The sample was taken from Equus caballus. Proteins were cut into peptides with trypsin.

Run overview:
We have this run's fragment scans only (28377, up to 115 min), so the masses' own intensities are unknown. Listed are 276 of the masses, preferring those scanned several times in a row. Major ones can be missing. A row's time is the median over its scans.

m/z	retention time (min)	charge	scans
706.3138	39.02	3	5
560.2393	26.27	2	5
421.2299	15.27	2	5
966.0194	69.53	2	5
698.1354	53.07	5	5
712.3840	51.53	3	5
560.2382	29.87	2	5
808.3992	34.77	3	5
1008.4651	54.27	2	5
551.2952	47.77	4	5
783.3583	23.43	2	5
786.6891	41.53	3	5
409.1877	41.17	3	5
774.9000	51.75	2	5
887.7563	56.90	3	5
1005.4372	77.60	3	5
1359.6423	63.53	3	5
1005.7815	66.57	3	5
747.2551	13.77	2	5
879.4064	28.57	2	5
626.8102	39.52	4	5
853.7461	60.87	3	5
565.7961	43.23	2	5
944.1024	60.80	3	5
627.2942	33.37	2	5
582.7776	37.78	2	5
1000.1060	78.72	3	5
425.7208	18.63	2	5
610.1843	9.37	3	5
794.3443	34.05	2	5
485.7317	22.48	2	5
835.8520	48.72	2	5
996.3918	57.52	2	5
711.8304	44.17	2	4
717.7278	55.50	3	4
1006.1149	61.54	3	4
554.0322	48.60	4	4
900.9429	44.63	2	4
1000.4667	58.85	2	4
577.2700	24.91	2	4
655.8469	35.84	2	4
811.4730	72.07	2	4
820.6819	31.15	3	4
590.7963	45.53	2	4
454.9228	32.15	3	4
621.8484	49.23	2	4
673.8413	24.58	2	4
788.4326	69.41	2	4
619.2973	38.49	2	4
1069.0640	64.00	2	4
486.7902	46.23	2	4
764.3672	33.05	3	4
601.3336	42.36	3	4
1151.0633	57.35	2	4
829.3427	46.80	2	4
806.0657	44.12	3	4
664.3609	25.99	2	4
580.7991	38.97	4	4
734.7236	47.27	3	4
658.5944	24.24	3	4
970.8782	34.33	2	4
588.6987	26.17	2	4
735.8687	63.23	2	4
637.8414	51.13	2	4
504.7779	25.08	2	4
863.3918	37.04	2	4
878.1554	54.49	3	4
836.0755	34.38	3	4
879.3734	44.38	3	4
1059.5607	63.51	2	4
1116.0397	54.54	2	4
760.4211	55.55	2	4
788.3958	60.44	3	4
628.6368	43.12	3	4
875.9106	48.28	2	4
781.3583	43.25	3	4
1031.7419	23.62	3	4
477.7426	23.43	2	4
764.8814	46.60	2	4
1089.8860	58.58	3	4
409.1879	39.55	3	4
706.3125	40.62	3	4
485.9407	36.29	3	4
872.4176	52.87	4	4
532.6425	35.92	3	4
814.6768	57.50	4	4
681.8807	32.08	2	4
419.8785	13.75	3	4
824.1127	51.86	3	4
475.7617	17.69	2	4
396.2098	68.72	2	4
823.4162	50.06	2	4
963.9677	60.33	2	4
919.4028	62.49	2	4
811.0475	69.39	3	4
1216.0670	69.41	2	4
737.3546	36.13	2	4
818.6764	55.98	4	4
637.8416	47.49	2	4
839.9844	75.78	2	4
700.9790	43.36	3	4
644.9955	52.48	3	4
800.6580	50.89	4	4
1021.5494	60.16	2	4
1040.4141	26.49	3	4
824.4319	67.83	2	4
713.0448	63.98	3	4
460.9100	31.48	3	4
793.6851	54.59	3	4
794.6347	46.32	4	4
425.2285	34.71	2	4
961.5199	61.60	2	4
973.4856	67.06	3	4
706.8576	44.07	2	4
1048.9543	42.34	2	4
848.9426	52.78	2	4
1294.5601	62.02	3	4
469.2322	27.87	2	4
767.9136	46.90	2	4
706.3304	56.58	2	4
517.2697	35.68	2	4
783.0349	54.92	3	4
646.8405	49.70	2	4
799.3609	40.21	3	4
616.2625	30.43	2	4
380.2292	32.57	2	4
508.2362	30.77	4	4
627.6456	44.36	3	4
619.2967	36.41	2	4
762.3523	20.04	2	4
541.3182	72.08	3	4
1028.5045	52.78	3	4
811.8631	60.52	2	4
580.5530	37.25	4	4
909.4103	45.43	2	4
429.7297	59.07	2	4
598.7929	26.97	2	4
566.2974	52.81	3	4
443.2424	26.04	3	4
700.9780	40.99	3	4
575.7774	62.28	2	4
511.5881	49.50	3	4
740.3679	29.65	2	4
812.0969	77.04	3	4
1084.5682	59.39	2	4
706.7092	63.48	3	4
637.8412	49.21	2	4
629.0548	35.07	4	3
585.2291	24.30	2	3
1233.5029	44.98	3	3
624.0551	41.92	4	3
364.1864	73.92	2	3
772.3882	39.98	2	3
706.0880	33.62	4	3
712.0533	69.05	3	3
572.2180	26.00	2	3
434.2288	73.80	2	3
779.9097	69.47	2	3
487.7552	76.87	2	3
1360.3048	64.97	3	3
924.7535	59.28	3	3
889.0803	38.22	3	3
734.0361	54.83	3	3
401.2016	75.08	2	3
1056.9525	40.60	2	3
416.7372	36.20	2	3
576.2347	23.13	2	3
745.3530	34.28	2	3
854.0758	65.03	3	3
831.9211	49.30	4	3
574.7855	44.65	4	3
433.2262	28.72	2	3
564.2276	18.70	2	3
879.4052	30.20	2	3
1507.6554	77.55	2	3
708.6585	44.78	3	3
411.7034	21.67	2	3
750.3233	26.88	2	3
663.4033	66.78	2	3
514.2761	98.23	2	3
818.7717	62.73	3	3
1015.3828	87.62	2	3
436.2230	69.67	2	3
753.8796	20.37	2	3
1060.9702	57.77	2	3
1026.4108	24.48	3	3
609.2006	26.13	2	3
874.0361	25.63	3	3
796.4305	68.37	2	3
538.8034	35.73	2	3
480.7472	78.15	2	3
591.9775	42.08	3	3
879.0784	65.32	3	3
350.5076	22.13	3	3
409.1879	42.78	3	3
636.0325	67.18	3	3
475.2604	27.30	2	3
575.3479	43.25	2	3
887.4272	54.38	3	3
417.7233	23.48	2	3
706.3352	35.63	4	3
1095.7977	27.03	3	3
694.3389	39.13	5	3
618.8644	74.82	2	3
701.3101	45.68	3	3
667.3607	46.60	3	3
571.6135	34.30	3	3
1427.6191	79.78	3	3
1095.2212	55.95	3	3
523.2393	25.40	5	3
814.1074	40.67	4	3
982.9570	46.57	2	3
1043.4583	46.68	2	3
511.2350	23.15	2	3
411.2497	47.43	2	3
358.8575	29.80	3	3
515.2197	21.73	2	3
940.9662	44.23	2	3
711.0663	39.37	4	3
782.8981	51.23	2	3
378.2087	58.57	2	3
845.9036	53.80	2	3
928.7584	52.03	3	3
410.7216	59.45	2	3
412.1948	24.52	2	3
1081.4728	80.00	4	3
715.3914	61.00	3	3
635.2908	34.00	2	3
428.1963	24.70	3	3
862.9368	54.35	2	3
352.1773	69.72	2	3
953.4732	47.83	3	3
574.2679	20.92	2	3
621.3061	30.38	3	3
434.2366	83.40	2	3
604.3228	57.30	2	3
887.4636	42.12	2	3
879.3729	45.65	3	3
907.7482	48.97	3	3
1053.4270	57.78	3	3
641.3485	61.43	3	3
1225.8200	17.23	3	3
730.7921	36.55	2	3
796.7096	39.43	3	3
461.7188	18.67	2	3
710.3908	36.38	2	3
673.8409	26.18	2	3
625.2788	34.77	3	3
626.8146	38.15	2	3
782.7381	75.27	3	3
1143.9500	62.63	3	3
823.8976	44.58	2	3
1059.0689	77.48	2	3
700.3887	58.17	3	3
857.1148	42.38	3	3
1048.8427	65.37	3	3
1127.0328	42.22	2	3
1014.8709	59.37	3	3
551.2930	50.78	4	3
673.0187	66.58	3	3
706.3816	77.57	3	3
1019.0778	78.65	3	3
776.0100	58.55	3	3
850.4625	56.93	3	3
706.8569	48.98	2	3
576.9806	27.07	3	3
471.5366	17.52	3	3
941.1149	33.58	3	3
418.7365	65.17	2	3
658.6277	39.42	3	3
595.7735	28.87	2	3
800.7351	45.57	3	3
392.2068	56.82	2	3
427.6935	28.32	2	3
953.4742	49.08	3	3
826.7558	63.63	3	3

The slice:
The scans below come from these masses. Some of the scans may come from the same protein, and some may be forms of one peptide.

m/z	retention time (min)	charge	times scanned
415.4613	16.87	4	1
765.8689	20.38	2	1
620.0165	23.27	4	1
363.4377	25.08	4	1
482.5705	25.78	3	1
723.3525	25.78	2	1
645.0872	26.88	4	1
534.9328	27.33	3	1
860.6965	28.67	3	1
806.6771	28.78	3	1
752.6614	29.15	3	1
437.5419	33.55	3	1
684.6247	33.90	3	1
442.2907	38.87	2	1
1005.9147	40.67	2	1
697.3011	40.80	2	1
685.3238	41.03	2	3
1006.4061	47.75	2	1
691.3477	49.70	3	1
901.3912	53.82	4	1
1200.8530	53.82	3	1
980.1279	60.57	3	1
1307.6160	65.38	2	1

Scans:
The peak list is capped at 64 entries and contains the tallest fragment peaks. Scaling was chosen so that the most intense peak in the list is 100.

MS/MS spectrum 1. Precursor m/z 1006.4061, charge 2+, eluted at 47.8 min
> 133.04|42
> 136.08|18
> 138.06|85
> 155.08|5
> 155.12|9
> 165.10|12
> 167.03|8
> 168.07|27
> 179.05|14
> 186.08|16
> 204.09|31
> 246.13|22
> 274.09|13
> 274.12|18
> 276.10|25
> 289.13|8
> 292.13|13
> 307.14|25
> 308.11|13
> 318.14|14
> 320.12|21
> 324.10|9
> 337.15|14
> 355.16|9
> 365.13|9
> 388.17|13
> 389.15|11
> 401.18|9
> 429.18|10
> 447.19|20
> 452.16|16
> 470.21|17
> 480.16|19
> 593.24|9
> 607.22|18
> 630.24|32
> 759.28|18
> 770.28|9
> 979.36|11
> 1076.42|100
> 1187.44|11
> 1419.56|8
Annotation:
y(2) +C[+57.0215]K: 307.14
y(3) +Y: 470.21
y(4) +C[+57.0215]: 630.24
y(5) +E: 759.28
y(7) +GY: 979.36
y(8) +P: 1076.42
y(11) +NTQ: 1419.56
b(3) +N[+0.9840]GF: 320.12
b(4) +C[+57.0215]: 480.16
b(5) +L: 593.24
y(2)-H2O: 289.13
y(9)-NH3: 1187.44
a(3): 292.13
a(4): 452.16
int. PGY: 318.14
int. GFC[+57.0215]: 365.13
int. C[+57.0215]LN: 388.17
int. PGYE: 447.19
int. PGYEC[+57.0215]: 607.22
int. PGYEC[+57.0215]Y: 770.28
Imm-C(cam): 133.04
Imm-Y: 136.08
Proposed sequence: N[+0.9840]GFC[+57.0215]LNTQPGYEC[+57.0215]YC[+57.0215]K
Confidence: 98%
Also possible: -

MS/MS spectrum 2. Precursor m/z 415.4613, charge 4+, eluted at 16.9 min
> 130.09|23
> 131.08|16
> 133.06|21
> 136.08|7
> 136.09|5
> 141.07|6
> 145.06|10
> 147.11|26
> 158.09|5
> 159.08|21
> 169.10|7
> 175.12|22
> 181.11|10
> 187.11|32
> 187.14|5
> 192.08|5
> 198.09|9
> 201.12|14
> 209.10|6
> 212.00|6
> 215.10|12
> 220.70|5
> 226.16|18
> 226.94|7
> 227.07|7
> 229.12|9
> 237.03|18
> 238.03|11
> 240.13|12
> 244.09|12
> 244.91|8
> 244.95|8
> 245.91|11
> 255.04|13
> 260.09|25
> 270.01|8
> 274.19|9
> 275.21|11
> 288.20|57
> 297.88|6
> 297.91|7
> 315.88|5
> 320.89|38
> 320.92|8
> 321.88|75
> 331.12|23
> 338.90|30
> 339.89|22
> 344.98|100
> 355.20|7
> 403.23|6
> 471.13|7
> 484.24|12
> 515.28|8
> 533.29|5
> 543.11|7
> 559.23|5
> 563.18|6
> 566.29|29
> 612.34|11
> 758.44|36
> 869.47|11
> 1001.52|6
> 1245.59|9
Annotation:
y(1) +K: 147.11
y(2) +K: 275.21
y(4) +EE: 533.29
y(6) +PK: 758.44
y(8) +DQ: 1001.52
b(2) +AS: 159.08
b(4) +GD: 331.12
b(6) +LD: 559.23
y(1)-NH3: 130.09
y(4)-H2O: 515.28
y(7)-NH3: 869.47
b(2)-H2O: 141.07
b(3)-H2O: 198.09
a(2): 131.08
int. SGD: 260.09
int. PKE: 355.20
int. PKEE: 484.24
int. PKEEK: 612.34
Proposed sequence: ASGDLDVDQPKEEKK
Confidence: 99%
Also possible: -

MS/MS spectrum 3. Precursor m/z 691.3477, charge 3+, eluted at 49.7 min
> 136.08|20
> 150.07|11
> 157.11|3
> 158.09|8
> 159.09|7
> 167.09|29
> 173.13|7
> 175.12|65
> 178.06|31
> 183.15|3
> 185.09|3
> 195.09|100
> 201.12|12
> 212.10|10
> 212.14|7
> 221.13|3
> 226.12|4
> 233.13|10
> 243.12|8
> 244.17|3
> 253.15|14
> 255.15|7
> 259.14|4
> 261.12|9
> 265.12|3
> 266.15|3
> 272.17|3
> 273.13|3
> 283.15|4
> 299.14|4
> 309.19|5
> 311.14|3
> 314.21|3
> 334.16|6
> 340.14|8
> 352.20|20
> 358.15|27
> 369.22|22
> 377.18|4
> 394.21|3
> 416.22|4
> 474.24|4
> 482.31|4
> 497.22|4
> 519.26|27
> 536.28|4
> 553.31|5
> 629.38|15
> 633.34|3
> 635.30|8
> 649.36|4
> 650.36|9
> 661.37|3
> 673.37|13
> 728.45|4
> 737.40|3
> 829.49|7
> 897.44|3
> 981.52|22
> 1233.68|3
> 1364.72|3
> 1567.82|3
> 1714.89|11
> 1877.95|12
Annotation:
y(1) +R: 175.12
y(2) +P: 272.17
y(3) +P: 369.22
y(5) +PS: 553.31
y(6) +P: 650.36
y(7) +S: 737.40
y(9) +PF: 981.52
y(13): 1567.82
y(14) +F: 1714.89
y(15) +Y: 1877.95
b(2) +GH: 195.09
b(3) +Y: 358.15
y(1)-H2O: 157.11
y(1)-NH3: 158.09
y(2)-NH3: 255.15
y(3)-NH3: 352.20
y(5)-NH3: 536.28
y(6)-NH3: 633.34
y(11)-NH3: 1233.68
y(12)-NH3: 1364.72
b(3)-H2O: 340.14
a(2): 167.09
int. SP: 185.09
int. YF-CO: 283.15
int. YF: 311.14
int. FW: 334.16
int. YFW: 497.22
Imm-Y: 136.08
Imm-W: 159.09
Proposed sequence: GHYFWMLRPFSPPSPPR
Confidence: 99%
Also possible: -

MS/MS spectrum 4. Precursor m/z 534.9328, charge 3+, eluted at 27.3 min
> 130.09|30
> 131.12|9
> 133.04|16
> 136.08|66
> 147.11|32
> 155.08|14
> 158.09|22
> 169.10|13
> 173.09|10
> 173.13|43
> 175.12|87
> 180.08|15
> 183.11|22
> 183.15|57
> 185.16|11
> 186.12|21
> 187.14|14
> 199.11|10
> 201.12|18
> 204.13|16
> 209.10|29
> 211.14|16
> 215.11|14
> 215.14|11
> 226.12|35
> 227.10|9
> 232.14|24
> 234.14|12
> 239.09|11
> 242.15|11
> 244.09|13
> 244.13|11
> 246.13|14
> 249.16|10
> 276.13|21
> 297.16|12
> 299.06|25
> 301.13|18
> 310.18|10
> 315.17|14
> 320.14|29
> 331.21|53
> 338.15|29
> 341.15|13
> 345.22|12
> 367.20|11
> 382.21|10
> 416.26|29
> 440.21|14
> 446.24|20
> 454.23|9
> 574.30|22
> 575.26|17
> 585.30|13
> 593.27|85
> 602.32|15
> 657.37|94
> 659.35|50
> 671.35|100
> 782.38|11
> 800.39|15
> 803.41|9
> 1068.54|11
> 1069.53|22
Annotation:
y(1) +R: 175.12
y(2) +G: 232.14
y(3) +V: 331.21
y(4) +D: 446.24
y(5) +Q: 574.30
y(6) +P: 671.35
y(7) +E: 800.39
b(2) +HA: 209.10
b(3) +E: 338.15
b(6) +PTG: 593.27
b(8) +PL: 803.41
y(1)-NH3: 158.09
y(2)-NH3: 215.11
y(7)-H2O: 782.38
b(3)-H2O: 320.14
b(6)-H2O: 575.26
int. PQD: 341.15
int. PQDV: 440.21
Proposed sequence: HAEPTGPLEPQDVGR
Confidence: 99%
Also possible: -

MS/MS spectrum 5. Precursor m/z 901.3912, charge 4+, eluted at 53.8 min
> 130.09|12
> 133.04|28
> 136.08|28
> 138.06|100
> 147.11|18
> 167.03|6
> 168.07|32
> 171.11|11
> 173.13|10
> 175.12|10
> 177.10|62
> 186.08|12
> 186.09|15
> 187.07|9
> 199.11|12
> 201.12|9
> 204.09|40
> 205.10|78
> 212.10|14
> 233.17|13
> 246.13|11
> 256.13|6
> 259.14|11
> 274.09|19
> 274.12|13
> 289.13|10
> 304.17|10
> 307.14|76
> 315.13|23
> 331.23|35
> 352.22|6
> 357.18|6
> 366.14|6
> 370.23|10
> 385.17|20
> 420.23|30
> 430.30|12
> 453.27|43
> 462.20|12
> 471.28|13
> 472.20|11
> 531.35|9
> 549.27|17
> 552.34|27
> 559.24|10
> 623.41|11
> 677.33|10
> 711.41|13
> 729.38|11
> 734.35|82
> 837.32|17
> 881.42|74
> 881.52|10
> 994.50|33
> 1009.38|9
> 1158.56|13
Annotation:
y(1) +K: 147.11
y(2) +C[+57.0215]: 307.14
y(3) +I: 420.23
y(4) +E: 549.27
y(5) +Q: 677.33
y(6) +G: 734.35
y(7) +F: 881.42
y(8) +L: 994.50
b(2) +GF: 205.10
b(3) +V: 304.17
y(1)-NH3: 130.09
y(2)-H2O: 289.13
a(2): 177.10
int. PT-CO: 171.11
int. GQ: 186.09
int. GE: 187.07
int. PT: 199.11
int. C[+57.0215]L-CO: 246.13
int. PTG: 256.13
int. C[+57.0215]L: 274.12
int. GQE: 315.13
int. PTGE: 385.17
int. FGQE: 462.20
int. PTGES: 472.20
int. PTGESS: 559.24
Imm-C(cam): 133.04
Imm-Y: 136.08
Proposed sequence: GFVPTGESSYDGDGENYKDADEC[+57.0215]LLFGQEIC[+57.0215]K selected as M+2
Confidence: 65%
Also possible: GFVPTGESSYDGDGEN[+0.9840]YKDADEC[+57.0215]LLFGQEIC[+57.0215]K selected as M+1 (20%)
The extra dalton could be deamidation or an isotope peak.

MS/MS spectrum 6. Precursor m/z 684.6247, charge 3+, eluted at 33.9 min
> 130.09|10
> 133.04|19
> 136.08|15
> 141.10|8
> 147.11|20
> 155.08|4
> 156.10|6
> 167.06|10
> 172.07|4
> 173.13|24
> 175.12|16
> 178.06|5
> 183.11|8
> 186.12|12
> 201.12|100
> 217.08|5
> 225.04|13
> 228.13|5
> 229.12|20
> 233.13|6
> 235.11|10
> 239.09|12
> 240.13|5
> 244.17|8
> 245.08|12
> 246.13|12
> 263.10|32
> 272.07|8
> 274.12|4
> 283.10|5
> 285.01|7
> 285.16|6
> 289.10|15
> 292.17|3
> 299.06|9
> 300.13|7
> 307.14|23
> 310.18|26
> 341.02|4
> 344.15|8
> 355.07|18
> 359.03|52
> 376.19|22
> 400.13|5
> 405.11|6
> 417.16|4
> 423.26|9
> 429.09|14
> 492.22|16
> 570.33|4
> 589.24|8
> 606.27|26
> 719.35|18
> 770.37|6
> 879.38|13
Annotation:
y(1) +K: 147.11
y(2) +C[+57.0215]: 307.14
y(4) +GQ: 492.22
y(5) +N: 606.27
y(6) +I: 719.35
y(7) +C[+57.0215]: 879.38
b(2) +DI: 229.12
b(3) +D: 344.15
y(1)-NH3: 130.09
y(5)-NH3: 589.24
a(2): 201.12
int. GNL: 285.16
int. QGN: 300.13
int. DEC[+57.0215]: 405.11
int. C[+57.0215]QQ: 417.16
Imm-C(cam): 133.04
Proposed sequence: DIDEC[+57.0215]QQGNLC[+57.0215]INGQC[+57.0215]K
Confidence: 99%
Also possible: -

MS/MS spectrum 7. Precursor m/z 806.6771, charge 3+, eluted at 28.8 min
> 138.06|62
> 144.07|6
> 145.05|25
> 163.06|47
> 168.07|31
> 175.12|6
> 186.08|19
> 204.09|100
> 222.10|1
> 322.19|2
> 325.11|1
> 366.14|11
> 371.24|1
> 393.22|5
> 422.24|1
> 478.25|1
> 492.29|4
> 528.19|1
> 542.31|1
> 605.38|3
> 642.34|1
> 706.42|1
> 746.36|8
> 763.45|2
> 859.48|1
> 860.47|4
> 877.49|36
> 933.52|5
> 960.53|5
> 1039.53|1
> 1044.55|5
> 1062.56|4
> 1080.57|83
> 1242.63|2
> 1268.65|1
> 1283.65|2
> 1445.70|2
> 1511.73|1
Annotation:
y(1) +R: 175.12
y(2) +F: 322.19
y(3) +A: 393.22
y(4) +V: 492.29
y(5) +L: 605.38
y(6) +T: 706.42
y(7) +G: 763.45
ox HexNAc fragment: 138.06
ox HexNAc fragment: 144.07
ox HexNAc-2H2O: 168.07
ox HexNAc-H2O: 186.08
ox HexNAc: 204.09
ox HexHexNAc: 366.14
ox Hex2HexNAc: 528.19
Y0: 877.49
Y1: 1080.57
Y2: 1283.65
Y3: 1445.70
Proposed sequence: N[+1540.5285]GTLVAFR
Confidence: 90%
Also possible: -

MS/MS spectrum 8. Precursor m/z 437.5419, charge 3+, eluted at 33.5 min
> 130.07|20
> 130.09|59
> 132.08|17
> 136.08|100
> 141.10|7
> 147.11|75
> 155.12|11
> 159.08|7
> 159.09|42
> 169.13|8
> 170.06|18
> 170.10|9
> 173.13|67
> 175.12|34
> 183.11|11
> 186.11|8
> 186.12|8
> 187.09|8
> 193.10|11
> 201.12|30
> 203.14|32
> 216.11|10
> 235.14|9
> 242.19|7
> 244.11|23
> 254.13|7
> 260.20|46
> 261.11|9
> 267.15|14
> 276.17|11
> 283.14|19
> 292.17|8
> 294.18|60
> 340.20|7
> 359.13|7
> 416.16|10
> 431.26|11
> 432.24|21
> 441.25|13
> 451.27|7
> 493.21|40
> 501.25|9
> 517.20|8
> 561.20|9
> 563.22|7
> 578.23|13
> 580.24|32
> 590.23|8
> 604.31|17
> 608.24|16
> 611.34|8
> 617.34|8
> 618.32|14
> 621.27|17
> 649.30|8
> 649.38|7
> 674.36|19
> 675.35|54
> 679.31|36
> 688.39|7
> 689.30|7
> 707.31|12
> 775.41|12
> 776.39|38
Annotation:
y(1) +K: 147.11
y(2) +F: 294.18
y(3) +F: 441.25
y(4) +Y: 604.31
b(4)²⁺: 261.11
b(5) +S: 608.24
b(6) +V: 707.31
y(1)-NH3: 130.09
y(2)-H2O: 276.17
b(2)-NH3: 254.13
b(5)-H2O: 590.23
b(6)-H2O: 689.30
a(5): 580.24
a(6): 679.31
Imm-Y: 136.08
Proposed sequence: NRPESVYFFK and an aluminium ion in place of three protons (+23.958 Da), position not fixed by the fragments
Confidence: 90%
Also possible: -

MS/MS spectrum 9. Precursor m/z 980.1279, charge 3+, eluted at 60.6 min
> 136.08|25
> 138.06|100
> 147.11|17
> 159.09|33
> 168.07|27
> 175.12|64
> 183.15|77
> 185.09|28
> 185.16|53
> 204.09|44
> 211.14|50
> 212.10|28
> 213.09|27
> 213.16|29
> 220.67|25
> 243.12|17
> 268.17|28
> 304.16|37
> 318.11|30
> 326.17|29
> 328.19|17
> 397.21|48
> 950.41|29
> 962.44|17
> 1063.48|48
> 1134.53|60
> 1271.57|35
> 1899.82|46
Annotation:
y(1) +R: 175.12
y(2) +E: 304.16
y(8): 962.44
y(9) +T: 1063.48
y(10) +A: 1134.53
y(11) +H: 1271.57
y(16): 1899.82
y(16)²⁺: 950.41
b(2) +LV: 213.16
b(3) +D: 328.19
a(2): 185.16
int. PL-CO: 183.15
int. PS: 185.09
int. PL: 211.14
int. DP: 213.09
int. PLG: 268.17
int. GEM: 318.11
int. DPL: 326.17
int. PLGE: 397.21
Imm-W: 159.09
Proposed sequence: LVDPLGEMLAPSWEEHATC[+57.0215]LANAEER
Confidence: 90%
Also possible: -

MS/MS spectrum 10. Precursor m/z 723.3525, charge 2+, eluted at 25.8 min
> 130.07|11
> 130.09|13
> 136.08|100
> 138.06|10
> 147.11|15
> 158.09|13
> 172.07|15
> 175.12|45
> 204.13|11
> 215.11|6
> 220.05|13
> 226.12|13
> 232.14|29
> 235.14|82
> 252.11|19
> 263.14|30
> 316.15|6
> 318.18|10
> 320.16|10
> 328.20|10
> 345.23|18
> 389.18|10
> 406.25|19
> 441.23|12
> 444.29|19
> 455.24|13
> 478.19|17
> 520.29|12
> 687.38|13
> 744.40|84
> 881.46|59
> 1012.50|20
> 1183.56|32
Annotation:
y(1) +R: 175.12
y(2) +G: 232.14
y(3) +L: 345.23
y(4) +V: 444.29
y(6) +NE: 687.38
y(7) +G: 744.40
y(8) +H: 881.46
y(8)²⁺: 441.23
y(9) +M: 1012.50
y(11) +GN: 1183.56
b(2) +YV: 263.14
b(3) +G: 320.16
y(1)-NH3: 158.09
y(2)-NH3: 215.11
y(3)-NH3: 328.20
a(2): 235.14
int. GN: 172.07
Imm-Y: 136.08
Proposed sequence: YVGNMHGNEVLGR
Confidence: 99%
Also possible: -

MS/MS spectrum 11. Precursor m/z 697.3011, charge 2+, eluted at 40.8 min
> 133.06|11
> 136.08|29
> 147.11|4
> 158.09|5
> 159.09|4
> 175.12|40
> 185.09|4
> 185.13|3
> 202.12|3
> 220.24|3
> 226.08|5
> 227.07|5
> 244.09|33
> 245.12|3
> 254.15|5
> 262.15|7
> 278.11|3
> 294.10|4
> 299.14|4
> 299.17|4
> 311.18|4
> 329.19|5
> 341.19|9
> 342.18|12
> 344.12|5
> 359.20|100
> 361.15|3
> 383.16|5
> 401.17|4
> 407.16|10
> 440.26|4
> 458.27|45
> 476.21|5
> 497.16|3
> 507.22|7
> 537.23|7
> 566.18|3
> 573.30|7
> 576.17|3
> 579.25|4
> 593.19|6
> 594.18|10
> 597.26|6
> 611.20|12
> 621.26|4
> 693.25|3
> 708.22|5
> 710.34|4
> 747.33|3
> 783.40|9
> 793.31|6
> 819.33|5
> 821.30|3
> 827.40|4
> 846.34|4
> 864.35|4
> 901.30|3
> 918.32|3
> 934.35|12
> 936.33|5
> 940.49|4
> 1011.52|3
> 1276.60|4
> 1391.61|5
Annotation: none made
Proposed sequence: none found

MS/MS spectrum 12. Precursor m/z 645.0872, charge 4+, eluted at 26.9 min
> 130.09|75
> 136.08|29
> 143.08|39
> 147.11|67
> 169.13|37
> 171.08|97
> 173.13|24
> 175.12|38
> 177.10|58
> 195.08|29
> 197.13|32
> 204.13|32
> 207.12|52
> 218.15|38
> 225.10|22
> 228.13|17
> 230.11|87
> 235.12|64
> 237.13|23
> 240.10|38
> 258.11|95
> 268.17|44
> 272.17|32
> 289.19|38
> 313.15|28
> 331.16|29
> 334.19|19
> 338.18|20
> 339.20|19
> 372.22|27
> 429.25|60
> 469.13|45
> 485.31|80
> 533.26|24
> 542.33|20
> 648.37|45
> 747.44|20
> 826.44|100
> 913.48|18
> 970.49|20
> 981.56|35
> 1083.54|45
Annotation:
y(1) +K: 147.11
y(2) +A: 218.15
y(3) +A: 289.19
y(5) +PV: 485.31
y(6) +Y: 648.37
y(7) +V: 747.44
y(9) +PH: 981.56
b(2) +TQ: 230.11
b(3) +T: 331.16
y(1)-NH3: 130.09
b(3)-H2O: 313.15
int. PVA: 268.17
int. VPH: 334.19
int. TVH: 338.18
int. PVAA: 339.20
Imm-Y: 136.08
Proposed sequence: TQTVHSTYSHQQVVPHVYPVAAK
Confidence: 90%
Also possible: -

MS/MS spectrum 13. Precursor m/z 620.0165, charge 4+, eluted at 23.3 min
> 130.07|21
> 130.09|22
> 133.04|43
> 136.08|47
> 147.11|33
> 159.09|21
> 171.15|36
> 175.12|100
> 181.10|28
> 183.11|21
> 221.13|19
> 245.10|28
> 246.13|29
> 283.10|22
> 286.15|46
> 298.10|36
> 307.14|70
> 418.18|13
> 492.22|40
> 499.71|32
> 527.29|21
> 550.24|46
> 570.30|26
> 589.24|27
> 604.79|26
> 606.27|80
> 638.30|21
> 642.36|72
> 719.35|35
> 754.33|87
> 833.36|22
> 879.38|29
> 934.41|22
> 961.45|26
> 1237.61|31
Against scan 6, the neutral mass is about 425.18 Da heavier. Shared peaks include scan 6's y(1), y(2), y(4), y(5), y(6) and y(7).
Annotation:
y(1) +K: 147.11
y(2) +C[+57.0215]: 307.14
y(4) +GQ: 492.22
y(5) +N: 606.27
y(6) +I: 719.35
y(7) +C[+57.0215]: 879.38
b(2) +HC[+57.0215]: 298.10
y(1)-NH3: 130.09
y(3)-NH3: 418.18
y(5)-NH3: 589.24
Imm-C(cam): 133.04
Proposed sequence: HC[+57.0215]KDIDEC[+57.0215]QQGNLC[+57.0215]INGQC[+57.0215]K
Confidence: 90%
Also possible: -

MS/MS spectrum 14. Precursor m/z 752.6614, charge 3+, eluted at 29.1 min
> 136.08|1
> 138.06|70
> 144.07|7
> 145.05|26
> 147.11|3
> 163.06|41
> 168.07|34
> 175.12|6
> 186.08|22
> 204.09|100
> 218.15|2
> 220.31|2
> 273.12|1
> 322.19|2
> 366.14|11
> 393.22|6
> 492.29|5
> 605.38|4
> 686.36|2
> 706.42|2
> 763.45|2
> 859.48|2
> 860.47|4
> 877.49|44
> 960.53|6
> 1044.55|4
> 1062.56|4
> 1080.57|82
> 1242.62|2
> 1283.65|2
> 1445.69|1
Annotation:
y(1) +R: 175.12
y(2) +F: 322.19
y(3) +A: 393.22
y(4) +V: 492.29
y(5) +L: 605.38
y(6) +T: 706.42
y(7) +G: 763.45
b(3) +NGT: 273.12
ox HexNAc fragment: 138.06
ox HexNAc fragment: 144.07
ox HexNAc-2H2O: 168.07
ox HexNAc-H2O: 186.08
ox HexNAc: 204.09
ox HexHexNAc: 366.14
Y0: 877.49
Y1: 1080.57
Y2: 1283.65
Y3: 1445.69
Proposed sequence: N[+1378.4757]GTLVAFR
Confidence: 90%
Also possible: -

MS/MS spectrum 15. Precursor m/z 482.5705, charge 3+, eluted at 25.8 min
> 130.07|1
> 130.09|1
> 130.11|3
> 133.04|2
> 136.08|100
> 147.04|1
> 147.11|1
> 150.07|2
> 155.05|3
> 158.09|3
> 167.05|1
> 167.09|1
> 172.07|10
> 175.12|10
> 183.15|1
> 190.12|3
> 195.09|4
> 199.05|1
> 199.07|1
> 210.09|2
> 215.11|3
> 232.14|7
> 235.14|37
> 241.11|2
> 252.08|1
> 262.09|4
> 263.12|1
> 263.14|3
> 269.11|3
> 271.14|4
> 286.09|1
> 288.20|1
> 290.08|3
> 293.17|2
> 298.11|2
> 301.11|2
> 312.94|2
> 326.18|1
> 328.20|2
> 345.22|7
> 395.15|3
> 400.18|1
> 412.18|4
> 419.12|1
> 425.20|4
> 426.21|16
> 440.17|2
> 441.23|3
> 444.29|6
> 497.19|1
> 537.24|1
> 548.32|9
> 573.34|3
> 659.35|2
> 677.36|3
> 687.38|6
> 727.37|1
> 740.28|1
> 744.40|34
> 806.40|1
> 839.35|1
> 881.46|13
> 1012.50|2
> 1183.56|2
The same neutral mass as scan 10, at another charge and at about the same time. The peaks in common include that scan's y(3), y(4), y(6), y(7), y(8), y(8)²⁺, y(9) and y(11).
Annotation:
y(1) +R: 175.12
y(2) +G: 232.14
y(3) +L: 345.22
y(4) +V: 444.29
y(5) +E: 573.34
y(6) +N: 687.38
y(7) +G: 744.40
y(8) +H: 881.46
y(8)²⁺: 441.23
y(9) +M: 1012.50
y(11) +GN: 1183.56
b(2) +YV: 263.14
y(1)-NH3: 158.09
y(2)-NH3: 215.11
y(3)-NH3: 328.20
y(7)-NH3: 727.37
a(2): 235.14
int. HG-CO: 167.09
int. GN: 172.07
int. HG: 195.09
int. MH-CO: 241.11
int. MH: 269.11
int. VGN: 271.14
int. GNE: 301.11
int. GNEV: 400.18
int. GNMH: 440.17
Imm-Y: 136.08
Proposed sequence: YVGNMHGNEVLGR
Confidence: 99%
Also possible: -

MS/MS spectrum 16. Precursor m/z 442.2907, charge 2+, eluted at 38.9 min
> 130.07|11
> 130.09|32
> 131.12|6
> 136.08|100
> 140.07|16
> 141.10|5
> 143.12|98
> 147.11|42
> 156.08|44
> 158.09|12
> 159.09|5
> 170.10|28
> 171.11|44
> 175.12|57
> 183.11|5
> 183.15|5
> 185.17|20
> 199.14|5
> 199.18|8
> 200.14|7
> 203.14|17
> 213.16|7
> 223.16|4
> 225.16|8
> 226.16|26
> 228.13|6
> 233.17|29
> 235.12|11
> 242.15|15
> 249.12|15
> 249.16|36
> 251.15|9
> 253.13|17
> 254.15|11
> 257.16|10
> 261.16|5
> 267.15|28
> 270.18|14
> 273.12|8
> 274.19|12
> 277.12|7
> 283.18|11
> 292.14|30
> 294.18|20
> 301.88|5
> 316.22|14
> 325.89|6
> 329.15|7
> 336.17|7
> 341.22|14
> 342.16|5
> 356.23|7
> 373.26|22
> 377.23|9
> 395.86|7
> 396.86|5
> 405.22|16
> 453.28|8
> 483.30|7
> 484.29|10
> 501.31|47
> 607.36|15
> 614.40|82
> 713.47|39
Annotation:
y(1) +R: 175.12
y(2) +V: 274.19
y(3) +V: 373.26
y(4) +Q: 501.31
y(5) +L: 614.40
y(6) +V: 713.47
b(2) +GL: 171.11
b(3) +V: 270.18
y(1)-NH3: 158.09
y(2)-NH3: 257.16
y(3)-NH3: 356.23
y(4)-H2O: 483.30
y(4)-NH3: 484.29
a(2): 143.12
int. VLQ: 341.22
Proposed sequence: GLVLQVVR
Confidence: 99%
Also possible: -

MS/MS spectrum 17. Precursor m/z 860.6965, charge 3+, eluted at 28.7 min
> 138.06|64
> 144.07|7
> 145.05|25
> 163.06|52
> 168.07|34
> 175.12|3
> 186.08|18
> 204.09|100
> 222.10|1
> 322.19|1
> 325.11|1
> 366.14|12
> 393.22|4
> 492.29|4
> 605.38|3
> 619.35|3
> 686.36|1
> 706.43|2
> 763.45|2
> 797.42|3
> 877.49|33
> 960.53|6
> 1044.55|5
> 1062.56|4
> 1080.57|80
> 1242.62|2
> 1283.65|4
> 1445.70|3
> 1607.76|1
Annotation:
y(1) +R: 175.12
y(2) +F: 322.19
y(3) +A: 393.22
y(4) +V: 492.29
y(5) +L: 605.38
y(6) +T: 706.43
y(7) +G: 763.45
ox HexNAc fragment: 138.06
ox HexNAc fragment: 144.07
ox HexNAc-2H2O: 168.07
ox HexNAc-H2O: 186.08
ox HexNAc: 204.09
ox HexHexNAc: 366.14
Y0: 877.49
Y1: 1080.57
Y2: 1283.65
Y3: 1445.70
Y4: 1607.76
Proposed sequence: N[+1702.5813]GTLVAFR
Confidence: 90%
Also possible: -

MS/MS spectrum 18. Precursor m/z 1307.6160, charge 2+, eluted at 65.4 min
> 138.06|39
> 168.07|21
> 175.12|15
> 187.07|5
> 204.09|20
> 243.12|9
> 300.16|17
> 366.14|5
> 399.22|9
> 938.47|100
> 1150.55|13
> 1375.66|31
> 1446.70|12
Annotation:
y(1) +R: 175.12
y(7): 938.47
y(9) +PD: 1150.55
y(11) +PQ: 1375.66
y(12) +A: 1446.70
b(2) +DA: 187.07
b(3) +L: 300.16
b(4) +V: 399.22
Proposed sequence: DALVDFSEQYAPQPDPYFIQDR
Confidence: 90%
Also possible: -

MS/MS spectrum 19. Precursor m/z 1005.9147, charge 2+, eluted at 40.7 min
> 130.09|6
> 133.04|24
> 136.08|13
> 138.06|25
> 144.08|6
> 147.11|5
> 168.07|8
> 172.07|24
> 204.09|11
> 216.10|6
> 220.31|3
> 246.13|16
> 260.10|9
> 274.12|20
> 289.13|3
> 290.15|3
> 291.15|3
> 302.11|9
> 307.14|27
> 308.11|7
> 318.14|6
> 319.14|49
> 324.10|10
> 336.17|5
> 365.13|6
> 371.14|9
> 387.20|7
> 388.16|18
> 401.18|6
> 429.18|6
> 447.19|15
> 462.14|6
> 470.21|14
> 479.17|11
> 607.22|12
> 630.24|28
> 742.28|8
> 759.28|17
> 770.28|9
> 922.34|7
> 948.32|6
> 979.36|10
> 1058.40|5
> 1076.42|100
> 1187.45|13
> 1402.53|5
Relative to scan 1, this peptide measures about 0.98 Da lighter. Shared peaks include that scan's y(2), y(3), y(4), y(5), y(7) and y(8). Moved by the same mass: that scan's b(3) to 319.14, b(4) to 479.17.
Annotation:
y(1) +K: 147.11
y(2) +C[+57.0215]: 307.14
y(3) +Y: 470.21
y(4) +C[+57.0215]: 630.24
y(5) +E: 759.28
y(6) +Y: 922.34
y(7) +G: 979.36
y(8) +P: 1076.42
b(2) +NG: 172.07
b(3) +F: 319.14
b(4) +C[+57.0215]: 479.17
y(1)-NH3: 130.09
y(2)-H2O: 289.13
y(8)-H2O: 1058.40
y(9)-NH3: 1187.45
b(3)-NH3: 302.11
b(4)-NH3: 462.14
a(2): 144.08
a(3): 291.15
int. NT: 216.10
int. C[+57.0215]L-CO: 246.13
int. C[+57.0215]L: 274.12
int. FC[+57.0215]: 308.11
int. PGY: 318.14
int. C[+57.0215]Y: 324.10
int. GFC[+57.0215]: 365.13
int. C[+57.0215]LN: 388.16
int. PGYE: 447.19
int. PGYEC[+57.0215]: 607.22
int. PGYEC[+57.0215]Y: 770.28
Imm-C(cam): 133.04
Imm-Y: 136.08
Proposed sequence: NGFC[+57.0215]LNTQPGYEC[+57.0215]YC[+57.0215]K
Confidence: 99%
Also possible: -

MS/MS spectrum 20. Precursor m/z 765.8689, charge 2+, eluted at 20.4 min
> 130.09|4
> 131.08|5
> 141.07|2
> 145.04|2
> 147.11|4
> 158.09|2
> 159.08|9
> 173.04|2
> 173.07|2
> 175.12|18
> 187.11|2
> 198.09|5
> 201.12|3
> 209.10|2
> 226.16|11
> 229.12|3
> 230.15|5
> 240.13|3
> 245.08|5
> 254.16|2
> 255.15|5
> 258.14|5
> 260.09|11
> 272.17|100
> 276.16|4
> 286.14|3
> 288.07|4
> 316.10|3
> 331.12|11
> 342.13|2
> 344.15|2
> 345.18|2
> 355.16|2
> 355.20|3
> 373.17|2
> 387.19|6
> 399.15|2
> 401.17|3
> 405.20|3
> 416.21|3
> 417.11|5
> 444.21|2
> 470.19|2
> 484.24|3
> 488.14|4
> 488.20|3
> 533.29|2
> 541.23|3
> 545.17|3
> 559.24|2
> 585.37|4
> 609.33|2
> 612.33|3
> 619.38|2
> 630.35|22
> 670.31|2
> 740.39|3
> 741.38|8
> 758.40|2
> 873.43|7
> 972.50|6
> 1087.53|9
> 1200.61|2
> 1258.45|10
Relative to scan 2, this peptide measures about 128.09 Da lighter. Recurring here: scan 2's b(2), b(4), b(6) and y(1). Moved by the same mass: that scan's y(4) to 405.20 (y(3) here), y(6) to 630.35 (y(5) here), y(8) to 873.43 (y(7) here).
Annotation:
y(1) +K: 147.11
y(2) +E: 276.16
y(3) +E: 405.20
y(4) +K: 533.29
y(5) +P: 630.35
y(6) +Q: 758.40
y(7) +D: 873.43
y(8) +V: 972.50
y(9) +D: 1087.53
y(10) +L: 1200.61
b(2) +AS: 159.08
b(4) +GD: 331.12
b(5) +L: 444.21
b(6) +D: 559.24
y(1)-NH3: 130.09
y(2)-H2O: 258.14
y(3)-H2O: 387.19
y(5)-H2O: 612.33
y(6)-H2O: 740.39
y(6)-NH3: 741.38
b(2)-H2O: 141.07
b(3)-H2O: 198.09
b(6)-H2O: 541.23
a(2): 131.08
a(5): 416.21
int. SGD: 260.09
int. GDL: 286.14
int. DLD: 344.15
int. PKE: 355.20
int. SGDL: 373.17
int. GDLD: 401.17
int. PKEE: 484.24
Proposed sequence: ASGDLDVDQPKEEK
Confidence: 99%
Also possible: -

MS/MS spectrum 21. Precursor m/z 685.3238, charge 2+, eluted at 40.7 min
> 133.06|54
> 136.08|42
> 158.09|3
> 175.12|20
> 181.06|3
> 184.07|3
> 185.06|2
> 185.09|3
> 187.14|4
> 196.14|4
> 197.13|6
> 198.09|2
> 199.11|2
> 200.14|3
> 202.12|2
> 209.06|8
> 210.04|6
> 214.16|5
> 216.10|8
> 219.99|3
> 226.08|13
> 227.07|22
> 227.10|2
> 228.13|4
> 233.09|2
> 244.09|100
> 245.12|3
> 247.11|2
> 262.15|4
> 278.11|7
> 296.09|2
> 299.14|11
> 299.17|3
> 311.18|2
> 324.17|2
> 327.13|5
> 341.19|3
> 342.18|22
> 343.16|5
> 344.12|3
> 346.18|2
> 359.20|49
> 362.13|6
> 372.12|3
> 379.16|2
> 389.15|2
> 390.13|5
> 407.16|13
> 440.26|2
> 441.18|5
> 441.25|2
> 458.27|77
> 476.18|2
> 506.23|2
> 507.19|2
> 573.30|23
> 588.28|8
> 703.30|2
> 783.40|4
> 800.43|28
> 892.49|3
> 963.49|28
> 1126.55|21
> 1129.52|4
Annotation:
y(1) +R: 175.12
y(2) +S: 262.15
y(3) +P: 359.20
y(4) +V: 458.27
y(5) +D: 573.30
y(7) +NI: 800.43
y(8) +Y: 963.49
y(9) +Y: 1126.55
b(2) +DQ: 244.09
b(3) +Y: 407.16
y(1)-NH3: 158.09
y(2)-NH3: 245.12
y(3)-H2O: 341.19
y(3)-NH3: 342.18
y(4)-H2O: 440.26
y(4)-NH3: 441.25
y(7)-NH3: 783.40
b(2)-H2O: 226.08
b(2)-NH3: 227.07
b(3)-H2O: 389.15
b(3)-NH3: 390.13
a(2): 216.10
a(3): 379.16
int. PS: 185.09
int. VP: 197.13
int. NI-CO: 200.14
int. NI: 228.13
int. YN: 278.11
int. YY-CO: 299.14
int. YY: 327.13
int. NID: 343.16
int. YYN: 441.18
int. YNID: 506.23
Imm-Y: 136.08
Proposed sequence: DQYYNIDVPSR
Confidence: 99%
Also possible: -

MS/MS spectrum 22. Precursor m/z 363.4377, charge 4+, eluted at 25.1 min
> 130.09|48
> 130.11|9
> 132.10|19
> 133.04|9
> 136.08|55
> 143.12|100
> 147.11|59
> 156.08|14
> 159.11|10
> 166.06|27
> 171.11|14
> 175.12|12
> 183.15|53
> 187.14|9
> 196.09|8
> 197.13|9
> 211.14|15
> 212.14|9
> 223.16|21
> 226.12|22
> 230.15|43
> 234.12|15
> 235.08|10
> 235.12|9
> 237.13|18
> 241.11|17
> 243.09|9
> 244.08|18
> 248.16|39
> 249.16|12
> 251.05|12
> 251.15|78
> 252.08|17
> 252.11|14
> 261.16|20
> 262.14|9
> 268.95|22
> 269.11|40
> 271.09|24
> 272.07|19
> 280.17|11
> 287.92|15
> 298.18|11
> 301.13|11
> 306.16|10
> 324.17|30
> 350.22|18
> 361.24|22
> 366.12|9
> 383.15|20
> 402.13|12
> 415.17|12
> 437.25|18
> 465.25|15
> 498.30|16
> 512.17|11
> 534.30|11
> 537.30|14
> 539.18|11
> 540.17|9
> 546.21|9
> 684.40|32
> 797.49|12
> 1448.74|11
Annotation:
y(1) +K: 147.11
y(2) +T: 248.16
y(3) +L: 361.24
y(4) +H: 498.30
y(6) +SV: 684.40
y(7) +L: 797.49
y(1)-NH3: 130.09
y(2)-H2O: 230.15
b(2)-H2O: 271.09
b(2)-NH3: 272.07
b(3)-H2O: 402.13
b(4)-H2O: 539.18
b(4)-NH3: 540.17
int. PLS-H2O: 280.17
int. PLS: 298.18
int. SVH-H2O: 306.16
int. SVH: 324.17
int. VHL: 350.22
int. LSVH: 437.25
int. PLSVH: 534.30
Imm-C(cam): 133.04
Proposed sequence: QC[+57.0215]MHPLSVHLTK
Confidence: 99%
Also possible: -

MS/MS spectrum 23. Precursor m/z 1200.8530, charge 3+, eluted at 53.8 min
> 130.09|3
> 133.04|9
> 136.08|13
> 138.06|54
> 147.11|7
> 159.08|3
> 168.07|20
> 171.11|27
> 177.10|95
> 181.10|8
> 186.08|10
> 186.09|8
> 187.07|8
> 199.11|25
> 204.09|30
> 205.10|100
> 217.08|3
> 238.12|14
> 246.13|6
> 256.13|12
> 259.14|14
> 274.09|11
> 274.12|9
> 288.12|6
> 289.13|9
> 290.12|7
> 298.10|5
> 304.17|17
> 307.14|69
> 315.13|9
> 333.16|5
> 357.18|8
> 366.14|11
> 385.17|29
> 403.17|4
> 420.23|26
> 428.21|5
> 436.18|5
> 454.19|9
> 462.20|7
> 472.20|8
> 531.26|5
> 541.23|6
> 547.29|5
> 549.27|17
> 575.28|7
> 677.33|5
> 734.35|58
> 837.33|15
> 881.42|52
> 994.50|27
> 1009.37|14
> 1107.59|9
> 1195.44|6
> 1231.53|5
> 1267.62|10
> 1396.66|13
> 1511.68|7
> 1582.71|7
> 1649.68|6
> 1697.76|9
Annotation:
y(1) +K: 147.11
y(2) +C[+57.0215]: 307.14
y(3) +I: 420.23
y(4) +E: 549.27
y(5) +Q: 677.33
y(6) +G: 734.35
y(7) +F: 881.42
y(8) +L: 994.50
y(9) +L: 1107.59
y(10) +C[+57.0215]: 1267.62
y(11) +E: 1396.66
y(12) +D: 1511.68
y(14) +DA: 1697.76
b(2) +GF: 205.10
b(3) +V: 304.17
y(1)-NH3: 130.09
y(2)-H2O: 289.13
y(2)-NH3: 290.12
y(4)-H2O: 531.26
a(2): 177.10
int. TG: 159.08
int. PT-CO: 171.11
int. PT-H2O: 181.10
int. GQ: 186.09
int. GE: 187.07
int. PT: 199.11
int. ES: 217.08
int. PTG-H2O: 238.12
int. C[+57.0215]L-CO: 246.13
int. PTG: 256.13
int. C[+57.0215]L: 274.12
int. TGE: 288.12
int. GQE: 315.13
int. FGQ: 333.16
int. PTGE: 385.17
int. EC[+57.0215]L: 403.17
int. GQEI: 428.21
int. FGQE: 462.20
int. PTGES: 472.20
Imm-C(cam): 133.04
Imm-Y: 136.08
Proposed sequence: GFVPTGESSYDGDGENYKDADEC[+57.0215]LLFGQEIC[+57.0215]K
Confidence: 99%
Also possible: -

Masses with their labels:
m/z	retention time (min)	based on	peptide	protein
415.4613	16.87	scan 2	ASGDLDVDQPKEEKK	LTBP1
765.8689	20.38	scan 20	ASGDLDVDQPKEEK	LTBP1
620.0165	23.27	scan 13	HC[+57.0215]KDIDEC[+57.0215]QQGNLC[+57.0215]INGQC[+57.0215]K	LTBP1
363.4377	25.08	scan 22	QC[+57.0215]MHPLSVHLTK	LTBP1
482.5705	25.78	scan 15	YVGNMHGNEVLGR	CPN1
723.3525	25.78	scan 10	YVGNMHGNEVLGR	CPN1
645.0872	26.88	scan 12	TQTVHSTYSHQQVVPHVYPVAAK	LTBP1
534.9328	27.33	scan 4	HAEPTGPLEPQDVGR	CGREF1
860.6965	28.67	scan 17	N[+1702.5813]GTLVAFR	SMB domain-containing protein (F6VTD3)
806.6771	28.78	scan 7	N[+1540.5285]GTLVAFR	SMB domain-containing protein (F6VTD3)
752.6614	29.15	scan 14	N[+1378.4757]GTLVAFR	SMB domain-containing protein (F6VTD3)
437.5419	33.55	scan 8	NRPESVYFFK plus an aluminium ion in place of three protons (+23.958 Da), site not determined	SMB domain-containing protein (F6VTD3)
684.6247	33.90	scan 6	DIDEC[+57.0215]QQGNLC[+57.0215]INGQC[+57.0215]K	LTBP1
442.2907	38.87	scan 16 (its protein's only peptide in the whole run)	GLVLQVVR	NRP2 (rests on one peptide)
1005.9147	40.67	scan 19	NGFC[+57.0215]LNTQPGYEC[+57.0215]YC[+57.0215]K	LTBP1
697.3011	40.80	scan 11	unknown	-
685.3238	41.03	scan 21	DQYYNIDVPSR	SMB domain-containing protein (F6VTD3)
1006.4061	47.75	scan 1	N[+0.9840]GFC[+57.0215]LNTQPGYEC[+57.0215]YC[+57.0215]K	LTBP1
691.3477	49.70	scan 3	GHYFWMLRPFSPPSPPR	SMB domain-containing protein (F6VTD3)
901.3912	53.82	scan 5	GFVPTGESSYDGDGENYKDADEC[+57.0215]LLFGQEIC[+57.0215]K selected as M+2 (uncertain)	LTBP1
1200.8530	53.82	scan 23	GFVPTGESSYDGDGENYKDADEC[+57.0215]LLFGQEIC[+57.0215]K	LTBP1
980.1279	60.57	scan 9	LVDPLGEMLAPSWEEHATC[+57.0215]LANAEER	PGM3
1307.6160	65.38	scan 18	DALVDFSEQYAPQPDPYFIQDR	LTBP1

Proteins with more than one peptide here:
- Scans 1, 2, 5, 6, 12, 13, 18, 19, 20, 22 and 23: 9 peptides of Latent-transforming growth factor beta-binding protein 1 (LTBP1, F6W6E8). These scans cover residues 527-549, 684-695, 1072-1091, 1327-1341, 1400-1447 and 1585-1606 of its 1715 residues.
- Scans 3, 7, 8, 14, 17 and 21: 4 peptides of SMB domain-containing protein (F6VTD3). These scans cover residues 125-149, 220-229 and 343-353 of its 374 residues.